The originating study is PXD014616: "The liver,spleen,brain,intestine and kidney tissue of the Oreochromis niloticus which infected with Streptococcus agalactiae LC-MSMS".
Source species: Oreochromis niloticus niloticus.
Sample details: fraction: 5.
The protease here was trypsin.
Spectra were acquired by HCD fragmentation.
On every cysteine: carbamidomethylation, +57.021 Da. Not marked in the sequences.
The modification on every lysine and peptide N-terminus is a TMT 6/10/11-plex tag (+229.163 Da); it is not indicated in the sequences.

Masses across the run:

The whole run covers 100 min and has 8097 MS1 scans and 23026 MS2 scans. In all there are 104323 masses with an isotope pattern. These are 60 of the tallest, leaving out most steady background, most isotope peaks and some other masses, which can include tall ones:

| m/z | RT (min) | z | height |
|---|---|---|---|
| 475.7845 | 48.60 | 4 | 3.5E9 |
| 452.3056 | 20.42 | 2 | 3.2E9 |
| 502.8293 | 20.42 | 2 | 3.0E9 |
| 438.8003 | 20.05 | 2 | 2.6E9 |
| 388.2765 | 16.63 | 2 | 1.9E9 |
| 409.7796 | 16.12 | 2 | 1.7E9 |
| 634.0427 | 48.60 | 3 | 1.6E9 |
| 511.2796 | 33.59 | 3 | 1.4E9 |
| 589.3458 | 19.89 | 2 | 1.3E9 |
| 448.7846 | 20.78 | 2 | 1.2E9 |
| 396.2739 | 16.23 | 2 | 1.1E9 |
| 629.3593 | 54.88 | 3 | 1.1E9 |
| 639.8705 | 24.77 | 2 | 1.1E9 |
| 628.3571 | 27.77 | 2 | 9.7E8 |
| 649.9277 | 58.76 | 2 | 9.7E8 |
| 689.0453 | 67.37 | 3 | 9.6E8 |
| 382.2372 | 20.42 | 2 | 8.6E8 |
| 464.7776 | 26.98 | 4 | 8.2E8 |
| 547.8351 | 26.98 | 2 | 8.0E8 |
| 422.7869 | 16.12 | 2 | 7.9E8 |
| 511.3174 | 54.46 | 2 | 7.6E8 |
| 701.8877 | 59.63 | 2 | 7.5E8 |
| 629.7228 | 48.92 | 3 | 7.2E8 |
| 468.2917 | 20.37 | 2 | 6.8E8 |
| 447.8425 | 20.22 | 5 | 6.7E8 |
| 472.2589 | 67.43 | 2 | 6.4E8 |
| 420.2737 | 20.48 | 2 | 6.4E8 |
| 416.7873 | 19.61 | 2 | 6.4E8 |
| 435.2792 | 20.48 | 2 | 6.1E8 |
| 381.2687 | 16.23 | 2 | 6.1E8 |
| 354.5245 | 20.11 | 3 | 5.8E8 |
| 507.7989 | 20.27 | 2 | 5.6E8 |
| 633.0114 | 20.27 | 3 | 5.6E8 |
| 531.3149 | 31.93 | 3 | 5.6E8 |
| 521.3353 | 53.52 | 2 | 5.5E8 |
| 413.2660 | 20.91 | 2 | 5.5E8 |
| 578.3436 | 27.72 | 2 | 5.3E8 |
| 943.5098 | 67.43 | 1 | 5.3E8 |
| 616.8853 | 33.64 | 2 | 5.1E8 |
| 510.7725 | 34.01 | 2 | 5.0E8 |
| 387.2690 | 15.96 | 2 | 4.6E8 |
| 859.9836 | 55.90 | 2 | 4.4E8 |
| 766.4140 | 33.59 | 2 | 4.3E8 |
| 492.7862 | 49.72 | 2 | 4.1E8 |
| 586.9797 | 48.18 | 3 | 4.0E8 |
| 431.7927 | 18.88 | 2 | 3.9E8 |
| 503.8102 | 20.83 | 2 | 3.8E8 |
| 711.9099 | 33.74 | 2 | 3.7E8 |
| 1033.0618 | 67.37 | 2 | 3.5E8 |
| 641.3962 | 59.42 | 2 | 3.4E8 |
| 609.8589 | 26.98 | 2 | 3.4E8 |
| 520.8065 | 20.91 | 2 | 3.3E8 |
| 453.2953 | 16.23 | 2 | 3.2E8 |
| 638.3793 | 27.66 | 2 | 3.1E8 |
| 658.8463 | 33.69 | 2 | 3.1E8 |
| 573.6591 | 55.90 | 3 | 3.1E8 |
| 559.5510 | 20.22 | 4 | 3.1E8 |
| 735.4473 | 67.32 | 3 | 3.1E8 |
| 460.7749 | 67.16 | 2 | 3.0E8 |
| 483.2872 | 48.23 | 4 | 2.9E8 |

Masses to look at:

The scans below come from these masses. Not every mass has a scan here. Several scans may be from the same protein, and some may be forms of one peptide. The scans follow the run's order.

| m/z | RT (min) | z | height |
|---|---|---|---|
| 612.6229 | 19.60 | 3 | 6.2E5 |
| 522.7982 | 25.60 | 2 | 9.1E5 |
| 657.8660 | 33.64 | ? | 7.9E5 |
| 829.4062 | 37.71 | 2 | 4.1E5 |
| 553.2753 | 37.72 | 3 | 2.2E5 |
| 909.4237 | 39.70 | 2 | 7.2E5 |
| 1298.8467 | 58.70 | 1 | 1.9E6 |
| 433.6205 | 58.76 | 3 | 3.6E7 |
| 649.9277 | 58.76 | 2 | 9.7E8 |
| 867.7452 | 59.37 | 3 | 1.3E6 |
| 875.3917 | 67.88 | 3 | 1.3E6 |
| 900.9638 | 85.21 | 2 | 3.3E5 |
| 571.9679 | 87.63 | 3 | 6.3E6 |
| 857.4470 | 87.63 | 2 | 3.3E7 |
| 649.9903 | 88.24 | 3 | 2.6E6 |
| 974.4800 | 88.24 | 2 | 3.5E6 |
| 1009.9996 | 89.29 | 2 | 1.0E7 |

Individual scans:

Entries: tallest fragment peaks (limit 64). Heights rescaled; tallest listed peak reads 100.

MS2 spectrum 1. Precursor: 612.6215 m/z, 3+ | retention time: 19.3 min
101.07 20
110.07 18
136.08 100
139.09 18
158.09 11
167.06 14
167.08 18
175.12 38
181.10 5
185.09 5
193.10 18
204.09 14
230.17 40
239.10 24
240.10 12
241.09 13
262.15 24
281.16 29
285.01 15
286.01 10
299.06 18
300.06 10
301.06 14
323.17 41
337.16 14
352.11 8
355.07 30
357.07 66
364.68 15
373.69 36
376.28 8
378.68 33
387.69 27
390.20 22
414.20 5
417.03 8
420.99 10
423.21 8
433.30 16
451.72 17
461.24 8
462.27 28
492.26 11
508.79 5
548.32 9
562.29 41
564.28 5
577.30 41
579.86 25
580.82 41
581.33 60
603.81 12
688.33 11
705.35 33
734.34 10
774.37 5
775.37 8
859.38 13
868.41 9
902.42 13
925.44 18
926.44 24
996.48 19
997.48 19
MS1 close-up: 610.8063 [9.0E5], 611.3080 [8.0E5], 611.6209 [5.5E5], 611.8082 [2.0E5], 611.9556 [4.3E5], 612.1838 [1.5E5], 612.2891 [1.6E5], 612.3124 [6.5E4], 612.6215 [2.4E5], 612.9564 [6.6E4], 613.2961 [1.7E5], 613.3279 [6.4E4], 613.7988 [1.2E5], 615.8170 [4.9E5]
Ion assignments:
- 101.07: immonium Q
- 136.08: immonium Y
- 158.09: y1-NH3
- 175.12: y1
- 230.17: whole tag
- 262.15: y2
- 390.20: b1
- 461.24: b2
- 462.27: y4
- 577.30: y5
- 688.33: y6-NH3
- 705.35: y6
- 774.37: b5-CH4SO
- 775.37: b5-CH4SO M+1
- 868.41: y7
- 902.42: b7-CH4SO
- 925.44: y8
- 926.44: y8 M+1
- 996.48: y9
- 997.48: y9 M+1
Top candidate: CAM[Oxidation]ETAGYQDTVSR isolated at M+2 (prob. 99%)

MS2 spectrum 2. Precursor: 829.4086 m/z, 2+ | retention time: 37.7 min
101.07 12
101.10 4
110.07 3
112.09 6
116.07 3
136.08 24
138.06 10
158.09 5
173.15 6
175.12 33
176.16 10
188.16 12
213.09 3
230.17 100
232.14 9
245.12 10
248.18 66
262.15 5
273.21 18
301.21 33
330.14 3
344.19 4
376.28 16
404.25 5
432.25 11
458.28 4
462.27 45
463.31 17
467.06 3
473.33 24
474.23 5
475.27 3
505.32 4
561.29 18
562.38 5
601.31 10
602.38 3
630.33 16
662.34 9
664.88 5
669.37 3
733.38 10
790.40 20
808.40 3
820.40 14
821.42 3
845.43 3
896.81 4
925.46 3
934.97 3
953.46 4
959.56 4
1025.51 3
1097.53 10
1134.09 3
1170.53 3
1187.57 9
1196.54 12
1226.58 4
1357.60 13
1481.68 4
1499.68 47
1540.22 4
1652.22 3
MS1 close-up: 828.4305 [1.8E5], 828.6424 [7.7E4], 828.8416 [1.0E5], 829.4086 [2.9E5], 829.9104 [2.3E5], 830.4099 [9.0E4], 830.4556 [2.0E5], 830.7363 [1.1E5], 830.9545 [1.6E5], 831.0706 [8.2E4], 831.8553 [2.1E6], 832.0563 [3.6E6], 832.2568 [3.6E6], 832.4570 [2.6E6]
Ion assignments:
- 101.07: immonium Q
- 112.09: immonium R-NH3
- 136.08: immonium Y
- 158.09: y1-NH3
- 175.12: y1
- 230.17: whole tag
- 245.12: y2-NH3
- 262.15: y2
- 273.21: a1
- 301.21: b1
- 344.19: y3-NH3
- 404.25: a2
- 432.25: b2
- 462.27: y4
- 561.29: b3
- 662.34: b4
- 733.38: b5
- 790.40: b6
- 820.40: precursor-H2O++
- 953.46: b7
- 1097.53: y10
- 1196.54: b9
- 1226.58: y11
- 1357.60: y12
Top candidate: AMETAGYQDTVSR (prob. 99%)

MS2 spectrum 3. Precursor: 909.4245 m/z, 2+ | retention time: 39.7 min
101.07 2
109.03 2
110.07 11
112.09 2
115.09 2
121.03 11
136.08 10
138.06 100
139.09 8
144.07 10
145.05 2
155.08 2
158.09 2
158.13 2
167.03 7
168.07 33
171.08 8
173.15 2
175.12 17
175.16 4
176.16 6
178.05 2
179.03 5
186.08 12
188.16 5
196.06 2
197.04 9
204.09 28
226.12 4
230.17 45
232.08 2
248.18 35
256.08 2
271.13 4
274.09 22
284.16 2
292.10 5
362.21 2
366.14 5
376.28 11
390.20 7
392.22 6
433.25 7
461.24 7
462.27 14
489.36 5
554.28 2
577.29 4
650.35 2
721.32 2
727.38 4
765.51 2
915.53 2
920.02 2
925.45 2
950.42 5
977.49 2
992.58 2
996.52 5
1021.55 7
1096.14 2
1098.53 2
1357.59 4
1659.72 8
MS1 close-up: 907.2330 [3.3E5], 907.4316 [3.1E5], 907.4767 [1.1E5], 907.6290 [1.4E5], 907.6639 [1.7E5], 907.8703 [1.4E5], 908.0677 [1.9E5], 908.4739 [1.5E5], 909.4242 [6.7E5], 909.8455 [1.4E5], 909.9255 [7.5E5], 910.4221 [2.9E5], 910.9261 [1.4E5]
Compared with scan 2, this peptide measures about 160.03 Da heavier. Shared peaks include that scan's y1 and y4. Moved by the same mass: scan 2's b1 to 461.24 (b2 here), b3 to 721.32 (b4 here), b6 to 950.42 (b7 here).
Ion assignments:
- 101.07: immonium Q
- 112.09: immonium R-NH3
- 136.08: immonium Y
- 158.09: y1-NH3
- 175.12: y1
- 230.17: whole tag
- 362.21: a1
- 390.20: b1
- 433.25: a2
- 461.24: b2
- 462.27: y4
- 577.29: y5
- 721.32: b4
- 925.45: y8
- 950.42: b7
Top candidate: CAMETAGYQDTVSR (prob. 99%)

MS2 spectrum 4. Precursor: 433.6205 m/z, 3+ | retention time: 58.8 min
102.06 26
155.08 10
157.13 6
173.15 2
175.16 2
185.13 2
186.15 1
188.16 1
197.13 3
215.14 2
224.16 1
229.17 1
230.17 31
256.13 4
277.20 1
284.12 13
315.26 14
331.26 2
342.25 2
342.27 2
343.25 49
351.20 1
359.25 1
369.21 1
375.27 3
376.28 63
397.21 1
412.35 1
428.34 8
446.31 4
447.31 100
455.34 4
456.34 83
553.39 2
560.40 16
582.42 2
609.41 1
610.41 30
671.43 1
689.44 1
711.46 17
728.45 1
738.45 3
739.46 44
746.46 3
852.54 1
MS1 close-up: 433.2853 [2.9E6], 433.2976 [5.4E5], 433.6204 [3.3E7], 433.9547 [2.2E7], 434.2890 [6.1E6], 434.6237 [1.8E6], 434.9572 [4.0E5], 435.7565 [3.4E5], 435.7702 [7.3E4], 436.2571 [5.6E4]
Ion assignments:
- 102.06: immonium E
- 155.08: int(PG)
- 157.13: int(LA-CO)
- 185.13: int(LA)
- 224.16: y2++
- 230.17: whole tag
- 284.12: int(PGE)
- 315.26: a1
- 343.25: b1
- 359.25: y1-NH3
- 376.28: y1
- 397.21: int(LPGE)
- 428.34: a2
- 447.31: y2
- 456.34: b2
- 553.39: b3
- 560.40: y3
- 582.42: a4
- 610.41: b4
- 671.43: y4-H2O
- 689.44: y4
- 711.46: a5
- 728.45: y5-H2O
- 739.46: b5
- 746.46: y5
- 852.54: b6
Top candidate: LLPGELAK (prob. 99%)

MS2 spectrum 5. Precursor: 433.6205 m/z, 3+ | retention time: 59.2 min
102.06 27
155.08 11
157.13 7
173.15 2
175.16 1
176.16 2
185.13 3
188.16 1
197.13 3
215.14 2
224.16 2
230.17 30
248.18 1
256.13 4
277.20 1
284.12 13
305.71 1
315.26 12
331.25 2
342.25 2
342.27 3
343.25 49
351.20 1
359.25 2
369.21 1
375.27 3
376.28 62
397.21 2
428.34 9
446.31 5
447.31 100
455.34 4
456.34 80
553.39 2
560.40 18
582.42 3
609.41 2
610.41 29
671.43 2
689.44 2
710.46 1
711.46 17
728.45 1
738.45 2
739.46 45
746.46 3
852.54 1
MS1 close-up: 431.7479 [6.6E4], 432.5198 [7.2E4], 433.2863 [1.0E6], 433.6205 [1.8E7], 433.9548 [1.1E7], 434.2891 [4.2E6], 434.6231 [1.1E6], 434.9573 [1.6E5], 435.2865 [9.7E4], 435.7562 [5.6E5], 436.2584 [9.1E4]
Same precursor as scan 4 and at about the same time. Shared peaks include that scan's b5, b6, y1, y2, y2++, y3, y4 and y5.
Ion assignments:
- 102.06: immonium E
- 155.08: int(PG)
- 157.13: int(LA-CO)
- 185.13: int(LA)
- 224.16: y2++
- 230.17: whole tag
- 284.12: int(PGE)
- 315.26: a1
- 343.25: b1
- 359.25: y1-NH3
- 376.28: y1
- 397.21: int(LPGE)
- 428.34: a2
- 447.31: y2
- 456.34: b2
- 553.39: b3
- 560.40: y3
- 582.42: a4
- 610.41: b4
- 671.43: y4-H2O
- 689.44: y4
- 711.46: a5
- 728.45: y5-H2O
- 739.46: b5
- 746.46: y5
- 852.54: b6
Top candidate: LLPGELAK (prob. 99%)

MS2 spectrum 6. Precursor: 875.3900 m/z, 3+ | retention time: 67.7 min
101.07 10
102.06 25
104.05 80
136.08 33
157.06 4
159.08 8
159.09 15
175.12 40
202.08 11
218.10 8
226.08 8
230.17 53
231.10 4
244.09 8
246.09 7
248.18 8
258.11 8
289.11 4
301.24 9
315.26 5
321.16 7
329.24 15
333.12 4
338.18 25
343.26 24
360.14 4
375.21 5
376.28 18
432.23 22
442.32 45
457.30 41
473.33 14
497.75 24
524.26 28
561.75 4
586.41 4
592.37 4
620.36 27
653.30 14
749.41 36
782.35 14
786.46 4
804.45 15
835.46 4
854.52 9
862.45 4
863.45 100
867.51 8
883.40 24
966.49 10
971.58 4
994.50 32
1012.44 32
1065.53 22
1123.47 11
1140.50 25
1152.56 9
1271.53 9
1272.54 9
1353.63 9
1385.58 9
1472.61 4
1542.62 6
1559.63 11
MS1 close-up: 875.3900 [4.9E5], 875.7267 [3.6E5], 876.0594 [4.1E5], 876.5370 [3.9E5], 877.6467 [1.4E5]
Ion assignments:
- 101.07: immonium Q
- 102.06: immonium E
- 104.05: immonium M
- 136.08: immonium Y
- 159.08: int(AS)
- 159.09: immonium W
- 175.12: y1
- 202.08: int(SN)
- 218.10: int(NM-CO)
- 226.08: int(EN-H2O)
- 230.17: whole tag
- 231.10: int(ET)
- 244.09: int(EN)
- 246.09: int(NM)
- 258.11: int(QE)
- 289.11: int(SSN)
- 301.24: a1
- 321.16: y2-NH3
- 329.24: b1
- 333.12: int(SNM)
- 338.18: y2
- 360.14: int(ETE)
- 457.30: b2
- 524.26: y3
- 561.75: y8-H2O++
- 592.37: a3
- 620.36: b3
- 653.30: y4
- 749.41: b4
- 782.35: y5
- 835.46: a5
- 863.45: b5
- 883.40: y6
- 966.49: a6
- 994.50: b6
- 1012.44: y7
- 1065.53: b7
- 1123.47: y8-NH3
- 1140.50: y8
- 1152.56: b8
- 1271.53: y9
- 1272.54: y9 M+1
- 1353.63: b10
- 1385.58: y10
- 1472.61: y11
- 1542.62: y12-NH3
- 1559.63: y12
Top candidate: VQYENMASSNMQETEEWYR (prob. 99%)

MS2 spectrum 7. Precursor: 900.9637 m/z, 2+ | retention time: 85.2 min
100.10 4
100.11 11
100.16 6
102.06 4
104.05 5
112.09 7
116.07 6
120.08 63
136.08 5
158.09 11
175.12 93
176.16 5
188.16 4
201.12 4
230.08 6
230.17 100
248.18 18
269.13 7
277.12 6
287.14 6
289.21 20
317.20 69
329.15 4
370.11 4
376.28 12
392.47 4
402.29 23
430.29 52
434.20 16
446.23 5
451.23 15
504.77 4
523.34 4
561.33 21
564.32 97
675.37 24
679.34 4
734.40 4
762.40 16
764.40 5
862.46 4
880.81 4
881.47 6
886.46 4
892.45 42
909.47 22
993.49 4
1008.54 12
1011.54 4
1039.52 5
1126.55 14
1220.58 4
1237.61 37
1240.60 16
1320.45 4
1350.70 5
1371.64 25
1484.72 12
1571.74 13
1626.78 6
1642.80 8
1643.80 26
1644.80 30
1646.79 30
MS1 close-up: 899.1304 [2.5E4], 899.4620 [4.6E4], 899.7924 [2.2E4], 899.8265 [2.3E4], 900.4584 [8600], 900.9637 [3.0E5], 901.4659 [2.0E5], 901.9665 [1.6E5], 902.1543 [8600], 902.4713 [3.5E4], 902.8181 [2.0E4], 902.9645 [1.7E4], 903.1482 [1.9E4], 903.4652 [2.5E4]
Ion assignments:
- 102.06: immonium E
- 104.05: immonium M
- 112.09: immonium R-NH3
- 120.08: immonium F
- 158.09: y1-NH3
- 175.12: y1
- 230.08: int(ND)
- 230.17: whole tag
- 277.12: int(FE)
- 287.14: y2-NH3
- 289.21: a1
- 317.20: b1
- 329.15: int(VND)
- 402.29: a2
- 430.29: b2
- 434.20: y3-NH3
- 451.23: y3
- 561.33: b3
- 564.32: y4
- 675.37: b4
- 679.34: y5
- 762.40: b5
- 881.47: a6
- 892.45: y7
- 909.47: b6
- 1008.54: b7
- 1039.52: y8
- 1126.55: y9
- 1220.58: b9-NH3
- 1237.61: b9
- 1240.60: y10
- 1350.70: b10
- 1371.64: y11
- 1484.72: y12
Top candidate: SIMNSFVNDIFER (prob. 70%); or SIMNSFVNDLFER (prob. 25%)

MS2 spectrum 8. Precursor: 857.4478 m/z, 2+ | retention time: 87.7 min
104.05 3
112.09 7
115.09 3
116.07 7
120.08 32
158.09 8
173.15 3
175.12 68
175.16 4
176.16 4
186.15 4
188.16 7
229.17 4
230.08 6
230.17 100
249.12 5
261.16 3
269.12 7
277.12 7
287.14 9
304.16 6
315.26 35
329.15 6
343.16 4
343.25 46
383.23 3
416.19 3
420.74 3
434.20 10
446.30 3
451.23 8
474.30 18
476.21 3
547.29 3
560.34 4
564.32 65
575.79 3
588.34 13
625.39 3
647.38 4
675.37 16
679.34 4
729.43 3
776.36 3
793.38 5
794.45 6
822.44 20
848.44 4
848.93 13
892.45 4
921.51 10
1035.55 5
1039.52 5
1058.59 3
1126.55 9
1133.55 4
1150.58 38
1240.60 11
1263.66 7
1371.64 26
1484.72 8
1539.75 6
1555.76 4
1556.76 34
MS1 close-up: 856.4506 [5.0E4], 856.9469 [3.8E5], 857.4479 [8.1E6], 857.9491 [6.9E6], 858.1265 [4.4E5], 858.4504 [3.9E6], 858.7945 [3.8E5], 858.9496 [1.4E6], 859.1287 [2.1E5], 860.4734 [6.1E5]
Ion assignments:
- 104.05: immonium M
- 112.09: immonium R-NH3
- 120.08: immonium F
- 158.09: y1-NH3
- 175.12: y1
- 230.08: int(ND)
- 230.17: whole tag
- 249.12: int(FE-CO)
- 261.16: int(IF)
- 277.12: int(FE)
- 287.14: y2-NH3
- 304.16: y2
- 315.26: a1
- 329.15: int(VND)
- 343.16: int(NDI)
- 343.25: b1
- 434.20: y3-NH3
- 446.30: a2
- 451.23: y3
- 474.30: b2
- 476.21: int(FVND)
- 547.29: y4-NH3
- 560.34: a3
- 564.32: y4
- 588.34: b3
- 647.38: a4
- 675.37: b4
- 679.34: y5
- 776.36: y6-NH3
- 793.38: y6
- 794.45: a5
- 822.44: b5
- 848.44: precursor-H2O++
- 848.93: precursor-NH3++
- 892.45: y7
- 921.51: b6
- 1035.55: b7
- 1039.52: y8
- 1126.55: y9
- 1133.55: b8-NH3
- 1150.58: b8
- 1240.60: y10
- 1263.66: b9
- 1371.64: y11
Top candidate: IMNSFVNDIFER (prob. 70%); or IMNSFVNDLFER (prob. 25%)

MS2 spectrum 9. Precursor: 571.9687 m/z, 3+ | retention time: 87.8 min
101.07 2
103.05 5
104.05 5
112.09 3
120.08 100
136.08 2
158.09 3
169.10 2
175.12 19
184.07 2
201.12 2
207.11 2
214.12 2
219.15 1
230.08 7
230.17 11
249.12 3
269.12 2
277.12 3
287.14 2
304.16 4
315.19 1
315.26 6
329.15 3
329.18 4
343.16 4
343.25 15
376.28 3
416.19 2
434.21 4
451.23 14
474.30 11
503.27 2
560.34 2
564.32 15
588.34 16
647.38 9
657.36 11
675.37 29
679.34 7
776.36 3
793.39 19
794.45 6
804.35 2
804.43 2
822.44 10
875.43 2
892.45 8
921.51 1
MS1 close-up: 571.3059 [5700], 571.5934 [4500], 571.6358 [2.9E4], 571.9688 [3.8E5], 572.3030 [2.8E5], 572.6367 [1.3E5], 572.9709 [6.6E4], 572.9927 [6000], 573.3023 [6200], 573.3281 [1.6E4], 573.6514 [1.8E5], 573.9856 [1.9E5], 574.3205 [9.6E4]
Ion assignments:
- 104.05: immonium M
- 112.09: immonium R-NH3
- 120.08: immonium F
- 158.09: y1-NH3
- 175.12: y1
- 214.12: int(VN)
- 230.08: int(ND)
- 230.17: whole tag
- 249.12: int(FE-CO)
- 277.12: int(FE)
- 287.14: y2-NH3
- 304.16: y2
- 315.26: a1
- 329.15: int(VND)
- 343.16: int(NDI)
- 343.25: b1
- 434.21: y3-NH3
- 451.23: y3
- 474.30: b2
- 560.34: a3
- 564.32: y4
- 588.34: b3
- 647.38: a4
- 657.36: b4-H2O
- 675.37: b4
- 679.34: y5
- 776.36: y6-NH3
- 793.39: y6
- 804.43: b5-H2O
- 822.44: b5
- 875.43: y7-NH3
- 892.45: y7
- 921.51: b6
Top candidate: IMNSFVNDIFER (prob. 70%); or IMNSFVNDLFER (prob. 25%)

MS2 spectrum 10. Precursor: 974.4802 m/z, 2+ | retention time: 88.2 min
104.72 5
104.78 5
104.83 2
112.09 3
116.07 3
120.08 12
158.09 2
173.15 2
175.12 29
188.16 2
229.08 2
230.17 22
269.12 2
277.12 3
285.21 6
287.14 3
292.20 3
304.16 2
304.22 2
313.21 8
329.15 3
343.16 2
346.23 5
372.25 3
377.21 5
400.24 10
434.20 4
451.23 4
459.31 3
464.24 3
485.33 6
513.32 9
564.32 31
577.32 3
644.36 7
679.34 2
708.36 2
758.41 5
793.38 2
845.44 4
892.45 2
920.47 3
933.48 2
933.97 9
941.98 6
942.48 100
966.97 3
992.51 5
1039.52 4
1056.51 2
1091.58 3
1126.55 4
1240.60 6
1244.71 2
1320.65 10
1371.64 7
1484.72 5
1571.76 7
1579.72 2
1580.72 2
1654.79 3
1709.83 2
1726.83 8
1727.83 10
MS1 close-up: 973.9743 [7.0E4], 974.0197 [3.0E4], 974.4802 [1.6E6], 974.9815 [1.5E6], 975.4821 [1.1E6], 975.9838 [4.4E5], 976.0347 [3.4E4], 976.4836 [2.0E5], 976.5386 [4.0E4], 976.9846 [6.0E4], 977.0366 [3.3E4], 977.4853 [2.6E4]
Ion assignments:
- 112.09: immonium R-NH3
- 120.08: immonium F
- 158.09: y1-NH3
- 175.12: y1
- 230.17: whole tag
- 287.14: y2-NH3
- 304.16: y2
- 329.15: int(VND)
- 343.16: int(NDI)
- 377.21: b1
- 400.24: b2-CH4SO
- 434.20: y3-NH3
- 451.23: y3
- 464.24: b2
- 513.32: b3-CH4SO
- 564.32: y4
- 577.32: b3
- 644.36: b4-CH4SO
- 679.34: y5
- 708.36: b4
- 758.41: b5-CH4SO
- 793.38: y6
- 845.44: b6-CH4SO
- 892.45: y7
- 942.48: precursor-CH4SO++
- 992.51: b7-CH4SO
- 1039.52: y8
- 1056.51: b7
- 1091.58: b8-CH4SO
- 1126.55: y9
- 1240.60: y10
- 1320.65: b10-CH4SO
- 1371.64: y11
- 1484.72: y12
- 1571.76: y13
Top candidate: M[Oxidation]SIMNSFVNDIFER (prob. 70%); or M[Oxidation]SIMNSFVNDLFER (prob. 25%)

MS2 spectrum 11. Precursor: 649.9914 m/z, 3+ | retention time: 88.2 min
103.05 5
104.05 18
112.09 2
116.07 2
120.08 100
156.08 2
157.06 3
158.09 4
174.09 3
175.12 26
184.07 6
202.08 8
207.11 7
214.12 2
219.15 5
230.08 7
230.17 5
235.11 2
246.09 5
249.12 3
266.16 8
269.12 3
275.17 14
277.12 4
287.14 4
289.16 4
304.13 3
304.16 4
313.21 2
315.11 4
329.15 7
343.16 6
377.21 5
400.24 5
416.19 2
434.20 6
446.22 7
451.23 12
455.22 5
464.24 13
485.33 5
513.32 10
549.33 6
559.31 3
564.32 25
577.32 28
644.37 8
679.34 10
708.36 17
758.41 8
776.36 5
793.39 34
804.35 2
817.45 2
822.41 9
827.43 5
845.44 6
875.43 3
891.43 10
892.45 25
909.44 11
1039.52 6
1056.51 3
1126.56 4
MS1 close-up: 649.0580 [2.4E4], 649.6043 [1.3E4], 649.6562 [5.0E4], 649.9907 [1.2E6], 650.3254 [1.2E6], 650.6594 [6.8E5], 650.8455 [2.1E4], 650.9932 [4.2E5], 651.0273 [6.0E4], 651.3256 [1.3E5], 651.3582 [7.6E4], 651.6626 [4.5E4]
Ion assignments:
- 104.05: immonium M
- 112.09: immonium R-NH3
- 120.08: immonium F
- 158.09: y1-NH3
- 174.09: int(NS-CO)
- 175.12: y1
- 184.07: int(NS-H2O)
- 202.08: int(NS)
- 207.11: int(SF-CO)
- 214.12: int(VN)
- 230.08: int(ND)
- 230.17: whole tag
- 235.11: int(SF)
- 246.09: int(MN)
- 249.12: int(FE-CO)
- 277.12: int(FE)
- 287.14: y2-NH3
- 304.16: y2
- 329.15: int(VND)
- 343.16: int(NDI)
- 377.21: b1
- 400.24: b2-CH4SO
- 434.20: y3-NH3
- 451.23: y3
- 464.24: b2
- 513.32: b3-CH4SO
- 549.33: a3
- 559.31: b3-H2O
- 564.32: y4
- 577.32: b3
- 644.37: b4-CH4SO
- 679.34: y5
- 708.36: b4
- 758.41: b5-CH4SO
- 776.36: y6-NH3
- 793.39: y6
- 822.41: b5
- 845.44: b6-CH4SO
- 875.43: y7-NH3
- 891.43: b6-H2O
- 892.45: y7
- 909.44: b6
- 1039.52: y8
- 1056.51: b7
- 1126.56: y9
Top candidate: M[Oxidation]SIMNSFVNDIFER (prob. 70%); or M[Oxidation]SIMNSFVNDLFER (prob. 25%)

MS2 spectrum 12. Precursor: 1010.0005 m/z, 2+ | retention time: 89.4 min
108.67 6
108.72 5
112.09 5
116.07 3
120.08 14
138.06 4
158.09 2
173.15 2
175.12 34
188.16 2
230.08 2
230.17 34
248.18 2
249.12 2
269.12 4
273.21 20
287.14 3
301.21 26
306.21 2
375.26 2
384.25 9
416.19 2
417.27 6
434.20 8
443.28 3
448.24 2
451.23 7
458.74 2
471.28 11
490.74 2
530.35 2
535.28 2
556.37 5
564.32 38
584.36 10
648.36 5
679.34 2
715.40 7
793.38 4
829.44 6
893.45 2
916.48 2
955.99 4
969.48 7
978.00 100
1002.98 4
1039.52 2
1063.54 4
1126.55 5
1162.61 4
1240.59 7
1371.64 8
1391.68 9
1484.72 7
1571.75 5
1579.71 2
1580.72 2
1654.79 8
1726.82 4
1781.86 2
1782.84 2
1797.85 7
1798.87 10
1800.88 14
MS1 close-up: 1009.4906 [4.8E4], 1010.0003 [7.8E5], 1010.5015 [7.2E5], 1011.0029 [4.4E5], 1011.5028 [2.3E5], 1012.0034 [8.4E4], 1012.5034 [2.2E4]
Ion assignments:
- 112.09: immonium R-NH3
- 120.08: immonium F
- 158.09: y1-NH3
- 175.12: y1
- 230.17: whole tag
- 273.21: a1
- 287.14: y2-NH3
- 301.21: b1
- 384.25: b2-CH4SO
- 434.20: y3-NH3
- 448.24: b2
- 451.23: y3
- 471.28: b3-CH4SO
- 535.28: b3
- 564.32: y4
- 584.36: b4-CH4SO
- 648.36: b4
- 679.34: y5
- 715.40: b5-CH4SO
- 793.38: y6
- 829.44: b6-CH4SO
- 893.45: b6
- 916.48: b7-CH4SO
- 978.00: precursor-CH4SO++
- 1039.52: y8
- 1063.54: b8-CH4SO
- 1126.55: y9
- 1162.61: b9-CH4SO
- 1240.59: y10
- 1371.64: y11
- 1391.68: b11-CH4SO
- 1484.72: y12
- 1571.75: y13
- 1654.79: y14-CH4SO
Top candidate: AM[Oxidation]SIMNSFVNDIFER (prob. 80%); or AM[Oxidation]SIMNSFVNDLFER (prob. 15%)

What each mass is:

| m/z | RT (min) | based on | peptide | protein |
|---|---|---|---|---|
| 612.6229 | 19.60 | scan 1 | CAM[Oxidation]ETAGYQDTVSR isolated at M+2 | GFAP |
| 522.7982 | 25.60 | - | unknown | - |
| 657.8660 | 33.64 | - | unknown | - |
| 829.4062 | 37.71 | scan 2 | AMETAGYQDTVSR | GFAP |
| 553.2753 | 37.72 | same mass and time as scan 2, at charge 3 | AMETAGYQDTVSR | GFAP |
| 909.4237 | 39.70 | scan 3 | CAMETAGYQDTVSR | GFAP |
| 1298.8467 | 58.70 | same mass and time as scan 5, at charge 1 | LLPGELAK | Histone H2B (I3K8S3) |
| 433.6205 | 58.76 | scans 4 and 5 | LLPGELAK | Histone H2B (I3K8S3) |
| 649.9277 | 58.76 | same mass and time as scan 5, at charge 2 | LLPGELAK | Histone H2B (I3K8S3) |
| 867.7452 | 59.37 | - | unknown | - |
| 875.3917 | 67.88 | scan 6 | VQYENMASSNMQETEEWYR | GFAP |
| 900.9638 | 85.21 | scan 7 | SIMNSFVNDIFER (I or L uncertain) | Histone H2B (I3K8S3) |
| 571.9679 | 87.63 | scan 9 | IMNSFVNDIFER (I or L uncertain) | Histone H2B (I3K8S3) |
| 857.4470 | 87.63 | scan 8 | IMNSFVNDIFER (I or L uncertain) | Histone H2B (I3K8S3) |
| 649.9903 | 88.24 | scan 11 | M[Oxidation]SIMNSFVNDIFER (I or L uncertain) | Histone H2B (I3K8S3) |
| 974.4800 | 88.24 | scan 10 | M[Oxidation]SIMNSFVNDIFER (I or L uncertain) | Histone H2B (I3K8S3) |
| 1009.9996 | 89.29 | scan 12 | AM[Oxidation]SIMNSFVNDIFER (I or L uncertain) | Histone H2B (I3K8S3) |

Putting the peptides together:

- Scans 1, 2, 3 and 6: 3 peptides of Glial fibrillary acidic protein (GFAP, A0A669EJD5). These scans cover residues 260-278 and 337-350 of its 453 residues.
- Scans 4, 5, 7, 8, 9, 10, 11 and 12: 5 peptides of Histone H2B (I3K8S3). These scans cover residues 87-101 and 130-137 of its 249 residues.